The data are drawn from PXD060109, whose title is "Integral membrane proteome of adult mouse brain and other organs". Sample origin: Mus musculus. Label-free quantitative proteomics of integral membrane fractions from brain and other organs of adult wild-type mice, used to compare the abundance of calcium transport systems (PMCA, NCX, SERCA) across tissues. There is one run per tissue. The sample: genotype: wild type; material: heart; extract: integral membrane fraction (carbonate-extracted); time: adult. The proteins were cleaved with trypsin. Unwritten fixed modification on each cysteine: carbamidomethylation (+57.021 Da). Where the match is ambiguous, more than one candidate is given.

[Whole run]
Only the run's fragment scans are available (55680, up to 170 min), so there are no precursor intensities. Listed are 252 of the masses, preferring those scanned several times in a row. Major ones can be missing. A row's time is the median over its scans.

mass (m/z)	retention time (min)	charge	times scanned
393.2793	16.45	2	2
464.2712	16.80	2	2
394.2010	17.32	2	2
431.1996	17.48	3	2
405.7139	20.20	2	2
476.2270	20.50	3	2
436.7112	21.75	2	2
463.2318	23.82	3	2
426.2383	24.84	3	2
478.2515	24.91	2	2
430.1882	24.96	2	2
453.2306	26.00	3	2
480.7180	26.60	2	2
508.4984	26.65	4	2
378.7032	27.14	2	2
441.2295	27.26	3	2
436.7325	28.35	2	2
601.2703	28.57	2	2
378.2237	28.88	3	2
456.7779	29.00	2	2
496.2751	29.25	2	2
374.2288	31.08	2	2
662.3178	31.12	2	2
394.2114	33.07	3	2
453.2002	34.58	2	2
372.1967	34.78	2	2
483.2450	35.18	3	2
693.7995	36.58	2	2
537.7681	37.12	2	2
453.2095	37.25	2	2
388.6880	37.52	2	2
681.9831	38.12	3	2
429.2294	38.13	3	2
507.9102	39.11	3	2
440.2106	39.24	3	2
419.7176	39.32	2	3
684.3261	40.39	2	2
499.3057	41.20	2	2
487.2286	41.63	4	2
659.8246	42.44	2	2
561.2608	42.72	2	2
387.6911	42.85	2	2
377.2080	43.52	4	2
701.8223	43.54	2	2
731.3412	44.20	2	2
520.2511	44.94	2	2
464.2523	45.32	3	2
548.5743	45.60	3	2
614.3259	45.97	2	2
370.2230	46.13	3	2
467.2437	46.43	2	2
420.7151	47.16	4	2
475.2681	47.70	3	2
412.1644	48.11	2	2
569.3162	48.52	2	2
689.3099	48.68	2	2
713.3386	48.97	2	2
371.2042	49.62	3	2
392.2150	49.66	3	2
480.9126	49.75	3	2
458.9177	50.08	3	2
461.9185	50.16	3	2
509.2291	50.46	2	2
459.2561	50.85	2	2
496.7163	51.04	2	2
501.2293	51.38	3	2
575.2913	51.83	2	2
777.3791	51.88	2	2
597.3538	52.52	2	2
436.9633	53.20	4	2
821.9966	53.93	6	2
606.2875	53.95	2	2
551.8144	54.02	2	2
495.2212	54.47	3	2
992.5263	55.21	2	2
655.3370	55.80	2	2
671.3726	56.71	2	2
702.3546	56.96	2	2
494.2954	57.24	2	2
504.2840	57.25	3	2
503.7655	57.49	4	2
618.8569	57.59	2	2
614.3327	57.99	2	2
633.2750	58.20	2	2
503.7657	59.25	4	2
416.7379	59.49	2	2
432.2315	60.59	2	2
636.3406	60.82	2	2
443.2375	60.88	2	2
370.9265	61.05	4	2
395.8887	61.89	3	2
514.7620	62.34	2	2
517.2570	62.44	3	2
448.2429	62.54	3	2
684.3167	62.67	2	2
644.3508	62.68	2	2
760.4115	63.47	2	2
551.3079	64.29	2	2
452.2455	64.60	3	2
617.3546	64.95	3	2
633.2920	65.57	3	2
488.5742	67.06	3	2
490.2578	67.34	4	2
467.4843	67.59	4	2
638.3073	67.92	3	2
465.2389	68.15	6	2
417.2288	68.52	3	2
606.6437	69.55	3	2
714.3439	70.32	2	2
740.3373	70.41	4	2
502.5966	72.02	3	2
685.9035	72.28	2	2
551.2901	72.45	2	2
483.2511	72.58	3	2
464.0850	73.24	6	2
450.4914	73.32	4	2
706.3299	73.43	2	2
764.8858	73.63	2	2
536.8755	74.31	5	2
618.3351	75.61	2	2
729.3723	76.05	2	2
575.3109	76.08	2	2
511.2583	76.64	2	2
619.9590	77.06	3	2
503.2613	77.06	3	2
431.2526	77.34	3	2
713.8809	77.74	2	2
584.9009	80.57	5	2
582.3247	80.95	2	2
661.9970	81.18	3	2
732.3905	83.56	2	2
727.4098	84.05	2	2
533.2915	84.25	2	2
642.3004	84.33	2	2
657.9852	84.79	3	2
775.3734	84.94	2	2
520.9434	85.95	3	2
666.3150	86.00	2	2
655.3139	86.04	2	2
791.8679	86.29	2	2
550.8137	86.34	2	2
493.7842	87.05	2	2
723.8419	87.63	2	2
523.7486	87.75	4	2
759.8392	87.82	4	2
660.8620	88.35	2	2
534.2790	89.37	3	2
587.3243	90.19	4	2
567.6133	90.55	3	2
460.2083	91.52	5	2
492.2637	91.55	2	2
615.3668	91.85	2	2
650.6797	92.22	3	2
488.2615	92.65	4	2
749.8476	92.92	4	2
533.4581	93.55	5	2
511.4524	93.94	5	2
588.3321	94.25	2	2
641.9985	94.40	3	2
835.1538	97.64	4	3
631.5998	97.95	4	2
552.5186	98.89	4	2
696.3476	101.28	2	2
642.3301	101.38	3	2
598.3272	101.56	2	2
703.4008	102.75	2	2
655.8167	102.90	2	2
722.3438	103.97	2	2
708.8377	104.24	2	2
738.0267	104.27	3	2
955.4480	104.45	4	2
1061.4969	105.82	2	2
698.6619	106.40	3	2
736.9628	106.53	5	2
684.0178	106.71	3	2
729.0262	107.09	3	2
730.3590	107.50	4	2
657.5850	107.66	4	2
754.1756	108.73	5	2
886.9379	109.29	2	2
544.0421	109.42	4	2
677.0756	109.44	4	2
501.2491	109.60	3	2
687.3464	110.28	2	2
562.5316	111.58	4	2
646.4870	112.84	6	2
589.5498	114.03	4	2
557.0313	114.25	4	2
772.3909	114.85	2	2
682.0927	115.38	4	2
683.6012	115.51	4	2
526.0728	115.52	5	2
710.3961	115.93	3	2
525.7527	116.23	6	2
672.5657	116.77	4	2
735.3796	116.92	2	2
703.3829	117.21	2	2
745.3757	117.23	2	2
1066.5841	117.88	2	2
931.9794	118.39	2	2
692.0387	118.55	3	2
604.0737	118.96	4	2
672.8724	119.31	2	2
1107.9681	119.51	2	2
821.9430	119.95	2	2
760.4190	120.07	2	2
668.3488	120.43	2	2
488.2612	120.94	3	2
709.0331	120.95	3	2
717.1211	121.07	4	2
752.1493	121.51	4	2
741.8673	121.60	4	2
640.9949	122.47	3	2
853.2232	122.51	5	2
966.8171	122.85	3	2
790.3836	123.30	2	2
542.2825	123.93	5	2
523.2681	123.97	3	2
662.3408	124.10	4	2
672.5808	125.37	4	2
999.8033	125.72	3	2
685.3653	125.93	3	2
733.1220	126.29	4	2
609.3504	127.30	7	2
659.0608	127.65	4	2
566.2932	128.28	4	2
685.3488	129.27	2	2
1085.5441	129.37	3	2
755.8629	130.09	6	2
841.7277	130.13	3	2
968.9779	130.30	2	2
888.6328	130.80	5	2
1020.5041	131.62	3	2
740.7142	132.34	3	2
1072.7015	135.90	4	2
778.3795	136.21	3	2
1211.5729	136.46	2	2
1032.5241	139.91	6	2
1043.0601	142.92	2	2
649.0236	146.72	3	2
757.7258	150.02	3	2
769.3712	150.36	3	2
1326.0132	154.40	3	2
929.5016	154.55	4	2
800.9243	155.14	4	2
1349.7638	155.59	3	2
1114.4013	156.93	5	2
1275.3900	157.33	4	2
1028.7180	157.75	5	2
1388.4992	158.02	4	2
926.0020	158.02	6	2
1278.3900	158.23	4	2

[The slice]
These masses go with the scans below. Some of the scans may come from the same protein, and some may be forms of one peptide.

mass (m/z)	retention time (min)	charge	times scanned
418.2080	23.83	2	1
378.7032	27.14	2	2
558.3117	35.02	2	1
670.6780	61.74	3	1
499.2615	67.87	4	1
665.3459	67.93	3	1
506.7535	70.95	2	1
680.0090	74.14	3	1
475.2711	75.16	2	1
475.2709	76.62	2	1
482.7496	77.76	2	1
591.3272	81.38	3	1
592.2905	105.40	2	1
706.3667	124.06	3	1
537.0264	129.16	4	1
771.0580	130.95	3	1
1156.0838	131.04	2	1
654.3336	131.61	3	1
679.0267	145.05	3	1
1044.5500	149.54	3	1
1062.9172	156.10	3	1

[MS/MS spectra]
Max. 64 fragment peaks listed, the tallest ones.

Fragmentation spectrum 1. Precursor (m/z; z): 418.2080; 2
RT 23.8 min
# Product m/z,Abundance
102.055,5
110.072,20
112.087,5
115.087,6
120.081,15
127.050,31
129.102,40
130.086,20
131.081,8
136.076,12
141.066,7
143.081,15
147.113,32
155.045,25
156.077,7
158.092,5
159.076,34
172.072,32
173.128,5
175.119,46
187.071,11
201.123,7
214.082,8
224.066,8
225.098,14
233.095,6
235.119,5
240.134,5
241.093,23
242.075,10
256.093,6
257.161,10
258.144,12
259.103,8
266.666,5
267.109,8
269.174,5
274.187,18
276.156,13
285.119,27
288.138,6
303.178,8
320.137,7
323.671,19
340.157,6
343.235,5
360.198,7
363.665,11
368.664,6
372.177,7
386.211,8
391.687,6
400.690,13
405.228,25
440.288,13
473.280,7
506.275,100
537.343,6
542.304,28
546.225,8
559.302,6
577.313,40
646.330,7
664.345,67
Fragment assignments:
ion	m/z
R-NH3 immonium	112.09
internal-SA-CO	131.08
internal-SA-H2O	141.07
b(2)-NH3	155.05
y(1)-NH3	158.09
internal-SA	159.08
b(2)	172.07
y(1)	175.12
internal-TM	233.10
b(3)-H2O	241.09
b(3)-NH3	242.08
y(2)-NH3	257.16
b(3)	259.10
y(2)	274.19
y(6)-H2O^2+	323.67
y(3)	405.23
y(4)	506.28
y(5)-H2O	559.30
y(5)	577.31
y(6)-H2O	646.33
y(6)	664.35
Peptide: GNSATMVR (99%)
Protein: Mitochondrial coenzyme A transporter SLC25A42 (Slc25a42, Q8R0Y8)

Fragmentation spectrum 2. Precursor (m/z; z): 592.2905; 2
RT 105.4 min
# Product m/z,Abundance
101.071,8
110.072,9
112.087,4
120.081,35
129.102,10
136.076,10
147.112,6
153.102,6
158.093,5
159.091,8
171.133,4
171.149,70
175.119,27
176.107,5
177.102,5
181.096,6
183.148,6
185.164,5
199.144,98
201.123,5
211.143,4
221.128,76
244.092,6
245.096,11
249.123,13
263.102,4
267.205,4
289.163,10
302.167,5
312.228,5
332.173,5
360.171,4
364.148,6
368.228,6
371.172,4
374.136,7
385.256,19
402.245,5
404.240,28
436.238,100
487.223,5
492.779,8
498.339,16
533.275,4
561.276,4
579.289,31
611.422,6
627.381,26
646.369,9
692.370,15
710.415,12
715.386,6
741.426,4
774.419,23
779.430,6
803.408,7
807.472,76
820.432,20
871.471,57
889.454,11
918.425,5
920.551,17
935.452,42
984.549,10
Fragment assignments:
ion	m/z
Q immonium	101.07
R-NH3 immonium	112.09
F immonium	120.08
y(1)-NH3	158.09
y(1)	175.12
a(2)	221.13
b(2)	249.12
b(3)	364.15
y(5)-H2O	561.28
y(5)	579.29
y(6)	692.37
y(7)-NH3	803.41
y(7)	820.43
y(8)-NH3	918.43
y(8)	935.45
Peptide: TFDQIS[Formyl]AAFR (85%); else none of these (15%)
Protein: Solute carrier family 2, facilitated glucose transporter member 4 (Slc2a4, P14142)

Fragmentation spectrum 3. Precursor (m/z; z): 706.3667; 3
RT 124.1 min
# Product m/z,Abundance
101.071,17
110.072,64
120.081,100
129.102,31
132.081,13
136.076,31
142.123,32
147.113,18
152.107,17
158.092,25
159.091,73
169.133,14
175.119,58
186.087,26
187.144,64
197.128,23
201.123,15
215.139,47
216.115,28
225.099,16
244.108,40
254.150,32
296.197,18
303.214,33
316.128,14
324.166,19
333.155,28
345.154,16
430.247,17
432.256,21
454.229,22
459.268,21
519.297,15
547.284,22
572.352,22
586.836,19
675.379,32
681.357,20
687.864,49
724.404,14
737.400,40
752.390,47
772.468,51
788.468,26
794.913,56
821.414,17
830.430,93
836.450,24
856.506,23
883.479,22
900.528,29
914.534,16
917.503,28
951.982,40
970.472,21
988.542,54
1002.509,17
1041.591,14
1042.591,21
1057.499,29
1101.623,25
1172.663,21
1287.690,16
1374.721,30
Fragment assignments:
ion	m/z
y(1)-NH3	158.09
W immonium	159.09
y(1)	175.12
a(2)	187.14
b(2)-H2O	197.13
b(2)	215.14
internal-GW-CO	216.12
internal-GW	244.11
b(3)-H2O	254.15
y(2)	303.21
internal-TGW	345.15
y(3)	432.26
y(4)	547.28
y(10)^2+	586.84
y(5)	675.38
y(12)^2+	687.86
y(13)^2+	737.40
y(6)	788.47
y(14)^2+	794.91
y(15)^2+	830.43
y(7)	917.50
y(17)^2+	951.98
y(8)	988.54
y(18)^2+	1002.51
y(9)	1101.62
y(10)	1172.66
y(11)	1287.69
y(12)	1374.72
Peptide: LTGWADVSDALAELKDEKR (99%)
Protein: Solute carrier family 2, facilitated glucose transporter member 4 (Slc2a4, P14142)

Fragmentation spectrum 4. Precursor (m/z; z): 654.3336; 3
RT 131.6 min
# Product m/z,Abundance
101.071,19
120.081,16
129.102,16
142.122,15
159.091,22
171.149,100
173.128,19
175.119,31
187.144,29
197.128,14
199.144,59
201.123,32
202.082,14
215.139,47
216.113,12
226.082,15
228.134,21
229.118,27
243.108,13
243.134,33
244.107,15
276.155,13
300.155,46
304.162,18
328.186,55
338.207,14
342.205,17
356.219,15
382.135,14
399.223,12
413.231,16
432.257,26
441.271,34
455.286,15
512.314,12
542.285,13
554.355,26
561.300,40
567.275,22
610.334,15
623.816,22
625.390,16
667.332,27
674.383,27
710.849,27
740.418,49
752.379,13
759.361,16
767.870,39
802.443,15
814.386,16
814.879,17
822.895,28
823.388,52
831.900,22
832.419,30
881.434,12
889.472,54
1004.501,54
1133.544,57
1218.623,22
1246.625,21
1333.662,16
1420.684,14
Compared with scan 3, the neutral mass is about 156.10 Da lighter. Shared peaks include that scan's b(2). Moved by the same mass, divided by the ion's charge: that scan's y(3) to 276.16 (y(2) here), y(12) to 1218.62 (y(11) here), y(15)^2+ to 752.38 (y(14)^2+ here).
Fragment assignments:
ion	m/z
y(1)-H2O	129.10
W immonium	159.09
a(2)	187.14
b(2)-H2O	197.13
b(2)	215.14
y(2)	276.16
y(14)^2+	752.38
y(11)	1218.62
Peptide: LTGWADVSDALAELKDEK (60%); else none of these (40%)
Protein: Solute carrier family 2, facilitated glucose transporter member 4 (Slc2a4, P14142), if the peptide is right
Further peaks fit a co-eluting peptide: VVELLADIVQNSSLEDSQIEKER/4 at m/z 654.34, with y(1) 175.12, b(2) 199.14, y(2) 304.16, b(3) 328.19, y(3) 432.26, b(4) 441.27, b(5) 554.36, y(4) 561.30, b(6) 625.39, y(5) 674.38, b(7) 740.42, y(6) 802.44, y(7) 889.47, y(8) 1004.50, y(9) 1133.54, y(10) 1246.63, y(11) 1333.66, y(12) 1420.68

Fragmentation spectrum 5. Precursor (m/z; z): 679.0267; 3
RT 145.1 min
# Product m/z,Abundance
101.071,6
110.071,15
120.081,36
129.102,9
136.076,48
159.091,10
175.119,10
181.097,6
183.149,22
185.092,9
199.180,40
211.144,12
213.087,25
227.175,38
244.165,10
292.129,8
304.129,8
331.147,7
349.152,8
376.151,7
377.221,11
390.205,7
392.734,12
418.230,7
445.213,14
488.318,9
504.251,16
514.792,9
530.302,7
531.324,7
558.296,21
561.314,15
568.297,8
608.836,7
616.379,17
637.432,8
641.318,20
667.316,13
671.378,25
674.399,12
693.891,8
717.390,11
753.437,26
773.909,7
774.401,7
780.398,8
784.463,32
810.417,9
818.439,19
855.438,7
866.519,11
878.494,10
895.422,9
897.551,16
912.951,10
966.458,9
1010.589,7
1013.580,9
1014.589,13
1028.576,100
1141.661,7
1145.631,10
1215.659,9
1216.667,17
Fragment assignments:
ion	m/z
F immonium	120.08
Y immonium	136.08
W immonium	159.09
y(1)	175.12
a(2)	199.18
b(2)	227.18
y(4)	561.31
y(5)	674.40
y(7)	878.49
Peptide: LLYFTYLNEGFLSLWR (90%)
Protein: Mitochondrial coenzyme A transporter SLC25A42 (Slc25a42, Q8R0Y8)

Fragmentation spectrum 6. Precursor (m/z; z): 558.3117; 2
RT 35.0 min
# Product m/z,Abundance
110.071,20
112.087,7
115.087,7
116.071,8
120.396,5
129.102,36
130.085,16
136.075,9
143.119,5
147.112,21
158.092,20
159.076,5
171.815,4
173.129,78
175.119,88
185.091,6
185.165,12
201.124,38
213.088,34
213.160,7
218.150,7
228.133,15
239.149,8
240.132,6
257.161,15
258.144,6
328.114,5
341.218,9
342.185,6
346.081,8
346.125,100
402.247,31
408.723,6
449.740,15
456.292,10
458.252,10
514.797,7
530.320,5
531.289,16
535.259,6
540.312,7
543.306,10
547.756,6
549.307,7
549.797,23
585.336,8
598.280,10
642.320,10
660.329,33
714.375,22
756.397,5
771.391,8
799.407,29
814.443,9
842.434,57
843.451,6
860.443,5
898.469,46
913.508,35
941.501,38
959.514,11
Fragment assignments:
ion	m/z
R-NH3 immonium	112.09
y(1)-NH3	158.09
a(2)	173.13
y(1)	175.12
internal-IV-CO	185.17
b(2)	201.12
internal-IV	213.16
internal-GAV	228.13
y(2)-NH3	257.16
y(4)	402.25
y(7)^2+	408.72
y(8)-NH3^2+	449.74
b(4)	456.29
y(8)^2+	458.25
y(9)^2+	514.80
y(5)	531.29
parent-H2O^2+	549.31
parent-NH3^2+	549.80
b(5)	585.34
y(6)-H2O	642.32
y(6)	660.33
b(6)	714.38
b(7)	771.39
y(7)-NH3	799.41
a(8)	814.44
b(8)	842.43
y(8)-NH3	898.47
a(9)	913.51
b(9)	941.50
Peptide: SIVREEGAVR (99%)
Protein: Mitochondrial coenzyme A transporter SLC25A42 (Slc25a42, Q8R0Y8)

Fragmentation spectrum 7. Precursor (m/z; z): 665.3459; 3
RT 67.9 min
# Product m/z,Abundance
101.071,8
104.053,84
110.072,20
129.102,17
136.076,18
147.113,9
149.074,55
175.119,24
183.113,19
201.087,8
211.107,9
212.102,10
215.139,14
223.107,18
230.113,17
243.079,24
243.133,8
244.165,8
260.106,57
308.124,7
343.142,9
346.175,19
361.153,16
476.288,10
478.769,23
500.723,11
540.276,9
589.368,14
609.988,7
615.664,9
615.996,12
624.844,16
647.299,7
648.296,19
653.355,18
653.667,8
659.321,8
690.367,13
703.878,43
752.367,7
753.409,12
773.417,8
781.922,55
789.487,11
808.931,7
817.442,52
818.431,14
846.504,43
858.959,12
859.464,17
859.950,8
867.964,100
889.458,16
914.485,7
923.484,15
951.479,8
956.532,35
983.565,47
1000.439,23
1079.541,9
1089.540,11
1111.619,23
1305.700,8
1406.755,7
Fragment assignments:
ion	m/z
Q immonium	101.07
M immonium	104.05
H immonium	110.07
y(1)	175.12
internal-QT-H2O	212.10
internal-TL	215.14
internal-QT	230.11
b(2)-NH3	243.08
b(2)	260.11
b(3)-H2O	343.14
b(3)	361.15
y(4)	476.29
y(5)	589.37
y(11)^2+	624.84
y(12)^2+	653.36
y(13)^2+	703.88
y(14)^2+	753.41
y(15)-NH3^2+	773.42
y(15)^2+	781.92
y(7)	789.49
y(16)-NH3^2+	808.93
y(16)^2+	817.44
y(8)	846.50
y(17)-H2O^2+	858.96
y(17)-H2O^2+ iso1	859.46
y(17)^2+	867.96
y(18)-NH3^2+	923.48
y(9)	983.57
y(10)	1111.62
y(12)	1305.70
y(13)	1406.76
Peptide: MQTAGVTGHQHGSILSTLR (99%)
Protein: Mitochondrial coenzyme A transporter SLC25A42 (Slc25a42, Q8R0Y8)

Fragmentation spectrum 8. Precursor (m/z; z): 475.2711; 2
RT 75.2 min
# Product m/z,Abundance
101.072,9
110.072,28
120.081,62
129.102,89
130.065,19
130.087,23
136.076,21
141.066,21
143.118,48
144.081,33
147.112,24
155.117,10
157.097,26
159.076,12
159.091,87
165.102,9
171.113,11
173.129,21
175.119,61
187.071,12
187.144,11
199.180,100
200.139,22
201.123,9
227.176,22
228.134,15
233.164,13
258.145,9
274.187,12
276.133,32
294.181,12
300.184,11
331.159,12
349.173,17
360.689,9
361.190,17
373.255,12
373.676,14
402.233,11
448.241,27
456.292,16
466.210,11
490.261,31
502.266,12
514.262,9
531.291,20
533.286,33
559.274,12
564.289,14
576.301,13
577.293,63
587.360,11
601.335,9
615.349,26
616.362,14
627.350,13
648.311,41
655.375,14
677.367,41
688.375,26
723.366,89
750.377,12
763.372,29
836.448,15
Fragment assignments:
ion	m/z
Q immonium	101.07
F immonium	120.08
y(1)-H2O	129.10
y(1)-NH3	130.09
y(1)	147.11
a(2)	199.18
b(2)	227.18
y(3)-H2O	331.16
y(3)	349.17
y(4)	448.24
y(5)-NH3	559.27
y(5)	576.30
y(6)	723.37
y(7)	836.45
Peptide: IIFQVS[Formyl]SK (45%); else IIFQVSS[Formyl]K (45%)
The doubt is over which residue is modified.
Protein: Mitochondrial coenzyme A transporter SLC25A42 (Slc25a42, Q8R0Y8)

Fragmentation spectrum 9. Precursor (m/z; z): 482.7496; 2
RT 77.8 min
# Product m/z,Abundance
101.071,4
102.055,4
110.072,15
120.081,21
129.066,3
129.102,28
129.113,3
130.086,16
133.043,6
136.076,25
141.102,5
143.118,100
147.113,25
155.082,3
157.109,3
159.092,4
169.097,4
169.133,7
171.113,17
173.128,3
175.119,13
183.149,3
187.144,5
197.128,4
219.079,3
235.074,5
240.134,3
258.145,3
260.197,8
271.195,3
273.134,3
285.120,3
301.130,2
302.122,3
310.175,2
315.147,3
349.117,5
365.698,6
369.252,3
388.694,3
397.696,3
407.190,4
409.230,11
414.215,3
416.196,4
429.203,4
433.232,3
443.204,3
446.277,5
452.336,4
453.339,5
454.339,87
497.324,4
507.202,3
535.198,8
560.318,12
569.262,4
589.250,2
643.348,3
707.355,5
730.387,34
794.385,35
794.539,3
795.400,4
Fragment assignments:
ion	m/z
y(1)-H2O	129.10
y(1)-NH3	130.09
a(2)	143.12
y(1)	147.11
W immonium	159.09
b(2)	171.11
b(3)-H2O	240.13
b(3)	258.15
y(2)	260.20
internal-SM[Oxidation]N	349.12
y(6)-CH4SO^2+	365.70
y(6)-H2O^2+	388.69
y(6)^2+	397.70
internal-NWL	414.22
y(3)	446.28
internal-SM[Oxidation]NW	535.20
y(4)	560.32
y(5)	707.36
y(6)-CH4SO	730.39
y(6)	794.39
Peptide: GLSM[Oxidation]NWLK (99%)
Protein: Mitochondrial coenzyme A transporter SLC25A42 (Slc25a42, Q8R0Y8)

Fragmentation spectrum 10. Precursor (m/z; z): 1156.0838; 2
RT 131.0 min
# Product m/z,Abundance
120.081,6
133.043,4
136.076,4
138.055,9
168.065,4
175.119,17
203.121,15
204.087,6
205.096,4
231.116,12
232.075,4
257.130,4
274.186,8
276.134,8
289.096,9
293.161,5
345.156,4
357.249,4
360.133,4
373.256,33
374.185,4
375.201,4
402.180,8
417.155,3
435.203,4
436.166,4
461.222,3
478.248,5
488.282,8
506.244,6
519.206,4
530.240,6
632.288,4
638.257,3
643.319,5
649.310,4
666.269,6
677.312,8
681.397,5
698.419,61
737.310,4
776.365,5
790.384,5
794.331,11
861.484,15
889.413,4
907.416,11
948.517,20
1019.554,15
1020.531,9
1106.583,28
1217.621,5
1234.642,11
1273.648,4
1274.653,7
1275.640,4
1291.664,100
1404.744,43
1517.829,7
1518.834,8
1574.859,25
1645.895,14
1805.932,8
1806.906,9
Fragment assignments:
ion	m/z
F immonium	120.08
C(cam) immonium	133.04
Y immonium	136.08
y(1)	175.12
a(2)	203.12
internal-FG	205.10
b(2)	231.12
internal-AC	232.08
y(2)	274.19
internal-FGA	276.13
internal-GAC	289.10
internal-GACA	360.13
y(3)	373.26
internal-VFGA	375.20
internal-CAGL	402.18
b(4)	435.20
internal-FGAC	436.17
a(5)	478.25
y(4)	488.28
b(5)	506.24
b(6)	666.27
y(6)-NH3	681.40
y(6)	698.42
b(7)	737.31
b(8)	794.33
y(7)	861.48
b(9)-H2O	889.41
b(9)	907.42
y(8)	948.52
y(9)	1019.55
y(10)	1106.58
y(11)-NH3	1217.62
y(11)	1234.64
y(12)-H2O	1273.65
y(12)	1291.66
y(13)	1404.74
y(14)	1517.83
y(14) iso1	1518.83
y(15)	1574.86
y(16)	1645.90
y(17)	1805.93
Peptide: MVFGACAGLIGQSASYPLDVVR (99%)
Protein: Mitochondrial coenzyme A transporter SLC25A42 (Slc25a42, Q8R0Y8)

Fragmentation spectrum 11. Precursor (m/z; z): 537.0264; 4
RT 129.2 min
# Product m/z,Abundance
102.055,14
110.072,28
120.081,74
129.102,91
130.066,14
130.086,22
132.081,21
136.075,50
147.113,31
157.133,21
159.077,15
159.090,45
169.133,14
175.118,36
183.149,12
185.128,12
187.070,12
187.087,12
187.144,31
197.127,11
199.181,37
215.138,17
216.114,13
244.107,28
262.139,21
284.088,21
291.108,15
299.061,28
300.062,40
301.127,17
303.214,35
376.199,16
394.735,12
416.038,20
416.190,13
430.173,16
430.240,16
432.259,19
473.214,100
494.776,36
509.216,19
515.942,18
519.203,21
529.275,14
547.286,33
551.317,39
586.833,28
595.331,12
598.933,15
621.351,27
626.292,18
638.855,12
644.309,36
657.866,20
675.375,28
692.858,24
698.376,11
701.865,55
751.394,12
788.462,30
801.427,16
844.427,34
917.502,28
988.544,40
Against scan 3, this peptide measures about 28.00 Da heavier. The peaks in common include scan 3's y(2), y(3), y(4), y(5), y(6), y(7), y(8) and y(10)^2+. Moved by the same mass, divided by the ion's charge: scan 3's y(12)^2+ to 701.87, y(13)^2+ to 751.39, y(15)^2+ to 844.43.
Fragment assignments:
ion	m/z
E immonium	102.06
W immonium	159.09
y(1)	175.12
a(2)	187.14
b(2)-H2O	197.13
b(2)	215.14
y(2)	303.21
y(6)^2+	394.74
internal-TGWA	416.19
internal-GWAD	430.17
y(3)	432.26
y(8)^2+	494.78
b(5)	529.28
y(4)	547.29
y(9)^2+	551.32
y(10)^2+	586.83
b(6)-H2O	626.29
b(6)	644.31
y(5)	675.38
y(12)-H2O^2+	692.86
y(12)^2+	701.87
y(13)^2+	751.39
y(6)	788.46
y(15)^2+	844.43
y(7)	917.50
y(8)	988.54
Peptide: LTGWADVS[Formyl]DALAELKDEKR (85%); else none of these (15%)
Protein: Solute carrier family 2, facilitated glucose transporter member 4 (Slc2a4, P14142)

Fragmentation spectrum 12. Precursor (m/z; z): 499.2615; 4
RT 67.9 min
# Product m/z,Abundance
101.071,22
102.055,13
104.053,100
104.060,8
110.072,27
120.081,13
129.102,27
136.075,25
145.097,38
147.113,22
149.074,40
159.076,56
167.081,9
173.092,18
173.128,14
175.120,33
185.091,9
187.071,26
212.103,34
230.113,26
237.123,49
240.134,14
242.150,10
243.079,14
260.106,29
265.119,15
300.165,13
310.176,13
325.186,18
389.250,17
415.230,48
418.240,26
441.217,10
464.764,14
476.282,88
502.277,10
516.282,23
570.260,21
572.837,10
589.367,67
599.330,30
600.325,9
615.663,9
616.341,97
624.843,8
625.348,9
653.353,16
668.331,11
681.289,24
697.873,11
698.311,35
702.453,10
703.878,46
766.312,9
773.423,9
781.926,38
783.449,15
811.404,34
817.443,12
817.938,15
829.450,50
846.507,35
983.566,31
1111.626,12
Same neutral mass as scan 7, at another charge and at about the same time. Shared peaks include that scan's y(8), y(9), y(10), y(11)^2+, y(12)^2+, y(13)^2+, y(15)^2+ and y(16)^2+.
Fragment assignments:
ion	m/z
Q immonium	101.07
M immonium	104.05
H immonium	110.07
internal-TA-CO	145.10
internal-TG	159.08
internal-TA	173.09
y(1)	175.12
internal-QT-H2O	212.10
internal-QT	230.11
b(2)-NH3	243.08
b(2)	260.11
y(3)	389.25
y(4)	476.28
y(5)	589.37
y(11)^2+	624.84
y(11)^2+ iso1	625.35
y(12)^2+	653.35
y(6)	702.45
y(13)^2+	703.88
y(15)^2+	781.93
y(16)^2+	817.44
y(16)^2+ iso1	817.94
y(8)	846.51
y(9)	983.57
y(10)	1111.63
Peptide: MQTAGVTGHQHGSILSTLR (99%)
Protein: Mitochondrial coenzyme A transporter SLC25A42 (Slc25a42, Q8R0Y8)

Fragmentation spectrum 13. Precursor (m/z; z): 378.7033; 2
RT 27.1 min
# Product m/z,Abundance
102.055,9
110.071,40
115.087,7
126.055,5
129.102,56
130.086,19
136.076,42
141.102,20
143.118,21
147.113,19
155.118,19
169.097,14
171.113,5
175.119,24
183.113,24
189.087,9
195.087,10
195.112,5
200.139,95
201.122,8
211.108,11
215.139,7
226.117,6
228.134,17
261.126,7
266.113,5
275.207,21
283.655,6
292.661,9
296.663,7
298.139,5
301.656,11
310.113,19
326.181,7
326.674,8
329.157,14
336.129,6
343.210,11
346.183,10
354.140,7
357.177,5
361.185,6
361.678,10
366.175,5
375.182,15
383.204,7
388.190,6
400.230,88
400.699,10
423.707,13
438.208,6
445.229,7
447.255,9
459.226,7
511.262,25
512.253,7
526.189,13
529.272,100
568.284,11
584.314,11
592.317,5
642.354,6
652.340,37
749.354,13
Fragment assignments:
ion	m/z
E immonium	102.06
y(1)	175.12
a(2)	200.14
b(2)-NH3	211.11
internal-GPA	226.12
b(2)	228.13
y(3)-NH3	326.18
y(3)	343.21
b(3)	357.18
y(4)-NH3	383.20
y(4)	400.23
y(5)-H2O	511.26
y(5)	529.27
y(6)	642.35
Peptide: NLEGPAR (95%)
Protein: Solute carrier family 2, facilitated glucose transporter member 4 (Slc2a4, P14142)

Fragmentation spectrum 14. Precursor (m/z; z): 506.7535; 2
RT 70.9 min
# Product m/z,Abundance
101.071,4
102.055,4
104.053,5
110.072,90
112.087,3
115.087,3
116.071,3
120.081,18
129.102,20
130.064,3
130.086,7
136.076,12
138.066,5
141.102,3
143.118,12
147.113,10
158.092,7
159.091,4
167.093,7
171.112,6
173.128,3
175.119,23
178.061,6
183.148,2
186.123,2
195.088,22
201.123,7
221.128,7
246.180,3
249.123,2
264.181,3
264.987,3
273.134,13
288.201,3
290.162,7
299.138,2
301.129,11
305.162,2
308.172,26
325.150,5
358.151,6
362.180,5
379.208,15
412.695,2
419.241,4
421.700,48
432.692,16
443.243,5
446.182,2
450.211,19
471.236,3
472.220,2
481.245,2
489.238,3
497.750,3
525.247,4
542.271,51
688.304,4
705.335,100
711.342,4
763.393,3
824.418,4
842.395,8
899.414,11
Fragment assignments:
ion	m/z
H immonium	110.07
R-NH3 immonium	112.09
F immonium	120.08
Y immonium	136.08
a(2)	143.12
y(1)-NH3	158.09
internal-GH-CO	167.09
b(2)	171.11
y(1)	175.12
internal-GH	195.09
internal-HY-CO	273.13
b(3)-H2O	290.16
internal-HY	301.13
y(2)-NH3	305.16
b(3)	308.17
internal-GHY	358.15
y(3)-NH3	362.18
y(3)	379.21
y(6)^2+	421.70
a(4)	443.24
y(7)^2+	450.21
b(4)	471.24
parent-H2O^2+	497.75
y(4)-NH3	525.25
y(4)	542.27
y(5)-NH3	688.30
y(5)	705.34
y(6)	842.40
y(7)	899.41
Peptide: LGHYYGFR (99%)
Protein: Mitochondrial coenzyme A transporter SLC25A42 (Slc25a42, Q8R0Y8)

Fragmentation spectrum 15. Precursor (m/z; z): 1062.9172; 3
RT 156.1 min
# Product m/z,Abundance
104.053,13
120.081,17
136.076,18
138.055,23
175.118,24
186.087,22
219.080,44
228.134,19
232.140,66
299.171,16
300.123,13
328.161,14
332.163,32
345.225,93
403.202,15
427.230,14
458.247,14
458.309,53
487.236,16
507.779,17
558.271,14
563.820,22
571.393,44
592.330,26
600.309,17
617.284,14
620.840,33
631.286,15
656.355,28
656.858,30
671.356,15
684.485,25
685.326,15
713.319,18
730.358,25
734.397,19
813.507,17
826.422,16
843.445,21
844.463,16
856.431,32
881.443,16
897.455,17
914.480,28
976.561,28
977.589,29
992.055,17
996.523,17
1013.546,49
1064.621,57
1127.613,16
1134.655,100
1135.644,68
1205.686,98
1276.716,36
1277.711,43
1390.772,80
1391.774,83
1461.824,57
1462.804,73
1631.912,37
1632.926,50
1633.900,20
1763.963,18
Fragment assignments:
ion	m/z
M immonium	104.05
Y immonium	136.08
y(1)	175.12
internal-AN	186.09
b(2)	219.08
internal-LGG	228.13
y(2)	232.14
internal-LAN	299.17
internal-NNV	328.16
b(3)	332.16
y(3)	345.23
b(4)	403.20
y(4)	458.31
y(5)	571.39
b(6)	631.29
y(6)	684.49
b(7)-NH3	713.32
b(7)	730.36
y(7)	813.51
b(8)-NH3	826.42
b(8)	843.45
b(9)-NH3	897.46
b(9)	914.48
b(10)-NH3	996.52
b(10)	1013.55
y(10)	1134.66
y(11)	1205.69
y(12)	1276.72
y(12) iso1	1277.71
y(13)	1390.77
y(13) iso1	1391.77
y(14)	1461.82
y(16)	1631.91
y(16) iso1	1632.93
Peptide: AM[Oxidation]LANNVLAVLGGALMGLANAAASYEILILGR (99%)
Protein: Solute carrier family 2, facilitated glucose transporter member 4 (Slc2a4, P14142)

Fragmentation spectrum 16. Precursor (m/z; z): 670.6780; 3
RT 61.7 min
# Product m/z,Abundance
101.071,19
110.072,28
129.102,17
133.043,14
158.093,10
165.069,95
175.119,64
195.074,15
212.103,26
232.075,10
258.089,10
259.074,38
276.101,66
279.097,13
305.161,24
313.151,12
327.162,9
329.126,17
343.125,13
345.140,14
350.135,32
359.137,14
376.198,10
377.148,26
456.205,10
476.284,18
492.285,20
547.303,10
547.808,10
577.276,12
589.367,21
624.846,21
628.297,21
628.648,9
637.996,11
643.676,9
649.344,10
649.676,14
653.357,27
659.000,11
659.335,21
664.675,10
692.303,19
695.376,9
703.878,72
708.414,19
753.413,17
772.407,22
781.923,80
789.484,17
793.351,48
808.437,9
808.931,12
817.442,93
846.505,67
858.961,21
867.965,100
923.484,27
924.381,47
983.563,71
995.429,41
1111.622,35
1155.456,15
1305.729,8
Relative to scan 12, the neutral mass is about 16.00 Da heavier. Recurring here: scan 12's y(8), y(9), y(10), y(11)^2+, y(12)^2+, y(13)^2+, y(15)^2+ and y(16)^2+. Moved by the same mass: that scan's b(2) to 276.10.
Fragment assignments:
ion	m/z
Q immonium	101.07
H immonium	110.07
y(1)-NH3	158.09
y(1)	175.12
b(2)-CH4SO	212.10
b(2)-H2O	258.09
b(2)-NH3	259.07
b(2)	276.10
b(3)-CH4SO	313.15
b(3)-H2O	359.14
b(3)	377.15
y(4)	476.28
y(9)^2+	492.29
y(10)-H2O^2+	547.30
y(10)-H2O^2+ iso1	547.81
y(5)	589.37
y(11)^2+	624.85
parent-CH4SO^3+	649.34
parent-CH4SO^3+ iso1	649.68
y(12)^2+	653.36
parent-H2O^3+	664.68
y(13)^2+	703.88
y(14)^2+	753.41
y(15)^2+	781.92
y(7)	789.48
y(16)-H2O^2+	808.44
y(16)-NH3^2+	808.93
y(16)^2+	817.44
y(8)	846.51
y(17)-H2O^2+	858.96
y(17)^2+	867.97
y(18)-NH3^2+	923.48
y(9)	983.56
y(10)	1111.62
Peptide: M[Oxidation]QTAGVTGHQHGSILSTLR (99%)
Protein: Mitochondrial coenzyme A transporter SLC25A42 (Slc25a42, Q8R0Y8)
Further peaks fit a co-eluting peptide: VSCAMTDEICR/2 at m/z 671.28, with y(4) 577.28, y(5) 692.30, y(6) 793.35, y(8) 995.43, y(9) 1155.46

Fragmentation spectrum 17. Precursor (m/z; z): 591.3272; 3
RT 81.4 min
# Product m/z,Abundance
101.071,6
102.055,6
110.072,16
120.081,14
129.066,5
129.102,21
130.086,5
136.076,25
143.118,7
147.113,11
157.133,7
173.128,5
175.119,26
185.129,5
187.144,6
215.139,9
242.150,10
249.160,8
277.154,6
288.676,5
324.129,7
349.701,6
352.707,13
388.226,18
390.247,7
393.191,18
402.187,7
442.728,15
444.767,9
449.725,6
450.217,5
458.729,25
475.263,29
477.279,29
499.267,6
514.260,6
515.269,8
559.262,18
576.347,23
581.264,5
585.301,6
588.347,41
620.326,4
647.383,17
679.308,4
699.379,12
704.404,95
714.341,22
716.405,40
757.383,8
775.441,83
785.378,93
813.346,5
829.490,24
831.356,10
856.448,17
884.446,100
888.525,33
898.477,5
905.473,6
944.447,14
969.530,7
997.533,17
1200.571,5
Fragment assignments:
ion	m/z
internal-AG-CO	101.07
E immonium	102.06
internal-AG	129.07
internal-LA-CO	157.13
y(1)	175.12
internal-LA	185.13
internal-LAG	242.15
y(5)^2+	288.68
y(7)^2+	352.71
y(8)^2+	388.23
y(3)	390.25
b(7)^2+	393.19
b(8)^2+	442.73
y(9)^2+	444.77
y(4)	477.28
b(9)^2+	499.27
b(4)	514.26
y(5)	576.35
b(5)	585.30
y(6)	647.38
y(7)	704.40
b(6)	714.34
a(7)	757.38
y(8)	775.44
b(7)	785.38
a(8)	856.45
b(8)	884.45
y(9)	888.53
a(9)	969.53
b(9)	997.53
Peptide: LREDAEAVLAGAVSSKR (99%)
Protein: Mitochondrial coenzyme A transporter SLC25A42 (Slc25a42, Q8R0Y8)
Further peaks fit a co-eluting peptide: DAHKESYILQISNVR/3 at m/z 591.65, with b(3) 324.13, y(4) 475.26, b(5) 581.26, y(5) 588.35, y(6) 716.41, y(7) 829.49, b(7) 831.36, b(8) 944.45

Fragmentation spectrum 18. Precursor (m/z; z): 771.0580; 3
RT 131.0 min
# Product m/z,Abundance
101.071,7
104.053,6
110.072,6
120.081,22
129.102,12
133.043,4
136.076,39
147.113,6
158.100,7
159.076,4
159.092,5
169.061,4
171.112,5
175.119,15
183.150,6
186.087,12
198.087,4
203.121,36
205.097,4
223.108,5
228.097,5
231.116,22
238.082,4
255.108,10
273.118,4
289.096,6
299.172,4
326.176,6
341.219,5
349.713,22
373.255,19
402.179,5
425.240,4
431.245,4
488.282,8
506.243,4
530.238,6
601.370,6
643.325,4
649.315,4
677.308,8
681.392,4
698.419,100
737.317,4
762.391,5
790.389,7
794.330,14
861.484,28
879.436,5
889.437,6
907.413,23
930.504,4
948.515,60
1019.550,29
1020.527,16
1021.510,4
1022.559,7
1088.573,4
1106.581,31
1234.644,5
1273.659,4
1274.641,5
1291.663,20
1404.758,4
Same neutral mass as scan 10, in a different charge state and at about the same time. The peaks in common include that scan's y(6), y(7), y(8), y(9), y(10), y(11), y(12) and y(13).
Fragment assignments:
ion	m/z
Q immonium	101.07
M immonium	104.05
F immonium	120.08
C(cam) immonium	133.04
Y immonium	136.08
internal-SA	159.08
internal-GL	171.11
y(1)	175.12
internal-GQ	186.09
a(2)	203.12
internal-FG	205.10
b(2)	231.12
internal-GQS-H2O	255.11
internal-GQS	273.12
internal-GAC	289.10
internal-IGQ	299.17
internal-GLIG	341.22
y(6)^2+	349.71
y(3)	373.26
internal-CAGL	402.18
internal-PLDV	425.24
y(7)^2+	431.25
y(4)	488.28
b(5)	506.24
y(5)	601.37
y(6)-NH3	681.39
y(6)	698.42
b(7)	737.32
b(8)	794.33
y(7)	861.48
b(9)	907.41
y(8)-H2O	930.50
y(8)	948.52
y(9)	1019.55
y(10)-H2O	1088.57
y(10)	1106.58
y(11)	1234.64
y(12)-H2O	1273.66
y(12)-NH3	1274.64
y(12)	1291.66
y(13)	1404.76
Peptide: MVFGACAGLIGQSASYPLDVVR (99%)
Protein: Mitochondrial coenzyme A transporter SLC25A42 (Slc25a42, Q8R0Y8)

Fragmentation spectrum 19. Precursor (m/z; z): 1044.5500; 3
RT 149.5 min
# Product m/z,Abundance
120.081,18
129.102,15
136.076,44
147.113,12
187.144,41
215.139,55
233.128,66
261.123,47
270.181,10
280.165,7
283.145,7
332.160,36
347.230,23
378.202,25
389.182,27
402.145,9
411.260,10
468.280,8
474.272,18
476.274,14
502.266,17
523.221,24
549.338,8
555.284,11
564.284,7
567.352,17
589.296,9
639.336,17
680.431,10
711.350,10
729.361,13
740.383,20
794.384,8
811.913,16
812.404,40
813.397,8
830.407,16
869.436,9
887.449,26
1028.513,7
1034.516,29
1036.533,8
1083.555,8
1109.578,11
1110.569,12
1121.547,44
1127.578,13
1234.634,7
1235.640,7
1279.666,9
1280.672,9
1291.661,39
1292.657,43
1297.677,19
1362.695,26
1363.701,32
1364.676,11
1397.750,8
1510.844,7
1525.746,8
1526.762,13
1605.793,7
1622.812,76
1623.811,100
Fragment assignments:
ion	m/z
F immonium	120.08
y(1)-H2O	129.10
Y immonium	136.08
y(1)	147.11
a(2)	187.14
b(2)	215.14
internal-PY-CO	233.13
internal-PY	261.12
internal-VLG	270.18
internal-PYA	332.16
y(3)	347.23
b(3)	378.20
internal-PYAG	389.18
internal-PTVL	411.26
internal-PTVLG	468.28
y(4)	476.27
internal-PYAGL	502.27
b(5)-H2O	564.28
internal-PTVLGV	567.35
internal-PYAGLS	589.30
y(5)	639.34
b(6)-H2O	711.35
b(6)	729.36
y(6)	740.38
y(14)^2+	811.91
b(7)-H2O	812.40
b(7)	830.41
y(7)-H2O	869.44
y(7)	887.45
b(9)	1028.51
y(8)	1034.52
b(10)-H2O	1109.58
y(9)	1121.55
b(10)	1127.58
y(10)	1234.63
y(10) iso1	1235.64
b(12)-H2O	1279.67
b(12)-H2O iso1	1280.67
y(11)	1291.66
y(11) iso1	1292.66
b(12)	1297.68
y(12)	1362.70
y(12) iso1	1363.70
y(13)	1525.75
y(13) iso1	1526.76
y(14)-NH3	1605.79
y(14)	1622.81
y(14) iso1	1623.81
Peptide: TLYFGFTPTVLGVIPYAGLSFFTYESLK (99%)
Protein: Mitochondrial coenzyme A transporter SLC25A42 (Slc25a42, Q8R0Y8)

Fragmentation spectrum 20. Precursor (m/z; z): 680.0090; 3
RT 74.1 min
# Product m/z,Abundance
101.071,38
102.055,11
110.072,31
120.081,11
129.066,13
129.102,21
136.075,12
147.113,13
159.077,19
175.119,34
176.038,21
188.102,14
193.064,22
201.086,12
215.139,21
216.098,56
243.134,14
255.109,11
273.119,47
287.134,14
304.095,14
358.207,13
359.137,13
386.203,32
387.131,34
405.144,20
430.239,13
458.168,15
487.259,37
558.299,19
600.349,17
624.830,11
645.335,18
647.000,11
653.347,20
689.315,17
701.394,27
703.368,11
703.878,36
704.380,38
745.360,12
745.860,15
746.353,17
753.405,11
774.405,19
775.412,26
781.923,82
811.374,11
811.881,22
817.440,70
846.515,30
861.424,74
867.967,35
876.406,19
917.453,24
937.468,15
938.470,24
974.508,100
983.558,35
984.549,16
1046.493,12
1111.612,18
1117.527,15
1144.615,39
Against scan 16, this peptide measures about 27.99 Da heavier. The peaks in common include that scan's y(9), y(10), y(12)^2+, y(13)^2+, y(14)^2+, y(15)^2+, y(16)^2+ and y(17)^2+. Shifted by that mass: that scan's b(2) to 304.10, b(3) to 405.14.
Fragment assignments:
ion	m/z
Q immonium	101.07
H immonium	110.07
y(1)	175.12
b(1)	176.04
b(2)	304.10
b(3)-H2O	387.13
b(3)	405.14
b(4)-H2O	458.17
y(12)^2+	653.35
y(13)^2+	703.88
y(13)^2+ iso1	704.38
y(14)^2+	753.41
y(15)^2+	781.92
y(16)^2+	817.44
y(8)	846.52
y(17)^2+	867.97
y(9)	983.56
y(10)	1111.61
Peptide: [Formyl]-M[Oxidation]QTAGVTGHQHGSILSTLR (90%)
Protein: Mitochondrial coenzyme A transporter SLC25A42 (Slc25a42, Q8R0Y8)

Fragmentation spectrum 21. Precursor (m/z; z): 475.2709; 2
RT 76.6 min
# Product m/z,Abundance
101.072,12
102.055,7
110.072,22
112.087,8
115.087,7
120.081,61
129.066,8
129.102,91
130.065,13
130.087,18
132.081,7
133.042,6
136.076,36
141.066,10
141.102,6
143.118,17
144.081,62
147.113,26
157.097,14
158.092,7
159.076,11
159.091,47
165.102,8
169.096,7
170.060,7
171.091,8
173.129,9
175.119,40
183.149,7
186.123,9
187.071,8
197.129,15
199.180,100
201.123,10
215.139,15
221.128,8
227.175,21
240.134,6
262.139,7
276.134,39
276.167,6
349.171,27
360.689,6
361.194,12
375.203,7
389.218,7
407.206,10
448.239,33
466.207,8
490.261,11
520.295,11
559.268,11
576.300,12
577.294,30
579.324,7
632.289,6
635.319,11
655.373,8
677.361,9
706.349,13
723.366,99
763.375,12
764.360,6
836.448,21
Fragment assignments:
ion	m/z
Q immonium	101.07
F immonium	120.08
y(1)-H2O	129.10
y(1)-NH3	130.09
y(1)	147.11
a(2)	199.18
b(2)	227.18
y(2)	262.14
y(3)	349.17
internal-FQV	375.20
internal-IFQ	389.22
y(4)	448.24
y(5)-NH3	559.27
y(5)	576.30
y(6)	723.37
y(7)	836.45
Peptide: IIFQVSS[Formyl]K (85%); else IIFQVS[Formyl]SK (5%)
The doubt is over which residue is modified.
Protein: Mitochondrial coenzyme A transporter SLC25A42 (Slc25a42, Q8R0Y8)

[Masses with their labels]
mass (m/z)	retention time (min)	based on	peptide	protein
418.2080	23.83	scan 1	GNSATMVR	Slc25a42
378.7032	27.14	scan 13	NLEGPAR	Slc2a4
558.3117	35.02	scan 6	SIVREEGAVR	Slc25a42
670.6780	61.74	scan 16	M[Oxidation]QTAGVTGHQHGSILSTLR	Slc25a42
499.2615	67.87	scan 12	MQTAGVTGHQHGSILSTLR	Slc25a42
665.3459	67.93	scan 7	MQTAGVTGHQHGSILSTLR	Slc25a42
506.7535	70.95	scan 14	LGHYYGFR	Slc25a42
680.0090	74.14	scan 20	[Formyl]-M[Oxidation]QTAGVTGHQHGSILSTLR	Slc25a42
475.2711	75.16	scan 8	IIFQVS[Formyl]SK (site uncertain)	Slc25a42
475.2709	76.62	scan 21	IIFQVSS[Formyl]K (site uncertain)	Slc25a42
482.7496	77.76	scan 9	GLSM[Oxidation]NWLK	Slc25a42
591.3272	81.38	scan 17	LREDAEAVLAGAVSSKR	Slc25a42
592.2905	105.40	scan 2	TFDQIS[Formyl]AAFR	Slc2a4
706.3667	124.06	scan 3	LTGWADVSDALAELKDEKR	Slc2a4
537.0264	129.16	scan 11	LTGWADVS[Formyl]DALAELKDEKR	Slc2a4
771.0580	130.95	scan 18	MVFGACAGLIGQSASYPLDVVR	Slc25a42
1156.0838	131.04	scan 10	MVFGACAGLIGQSASYPLDVVR	Slc25a42
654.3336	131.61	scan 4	LTGWADVSDALAELKDEK (uncertain)	Slc2a4, if the peptide is right
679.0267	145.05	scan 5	LLYFTYLNEGFLSLWR	Slc25a42
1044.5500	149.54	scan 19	TLYFGFTPTVLGVIPYAGLSFFTYESLK	Slc25a42
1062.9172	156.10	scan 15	AM[Oxidation]LANNVLAVLGGALMGLANAAASYEILILGR	Slc2a4

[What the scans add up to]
- Scans 1, 5, 6, 7, 8, 9, 10, 12, 14, 16, 17, 18, 19, 20 and 21: 10 peptides of Mitochondrial coenzyme A transporter SLC25A42 (Slc25a42, Q8R0Y8). These scans cover residues 12-28, 59-66, 76-99, 118-125, 185-212, 230-251, 254-282 and 287-294 of its 318 residues.
- Scans 2, 3, 11, 13 and 15: 4 peptides of Solute carrier family 2, facilitated glucose transporter member 4 (Slc2a4, P14142). These scans cover residues 111-142, 235-241, 247-265 and 475-484 of its 509 residues. Scan 4 may belong here too.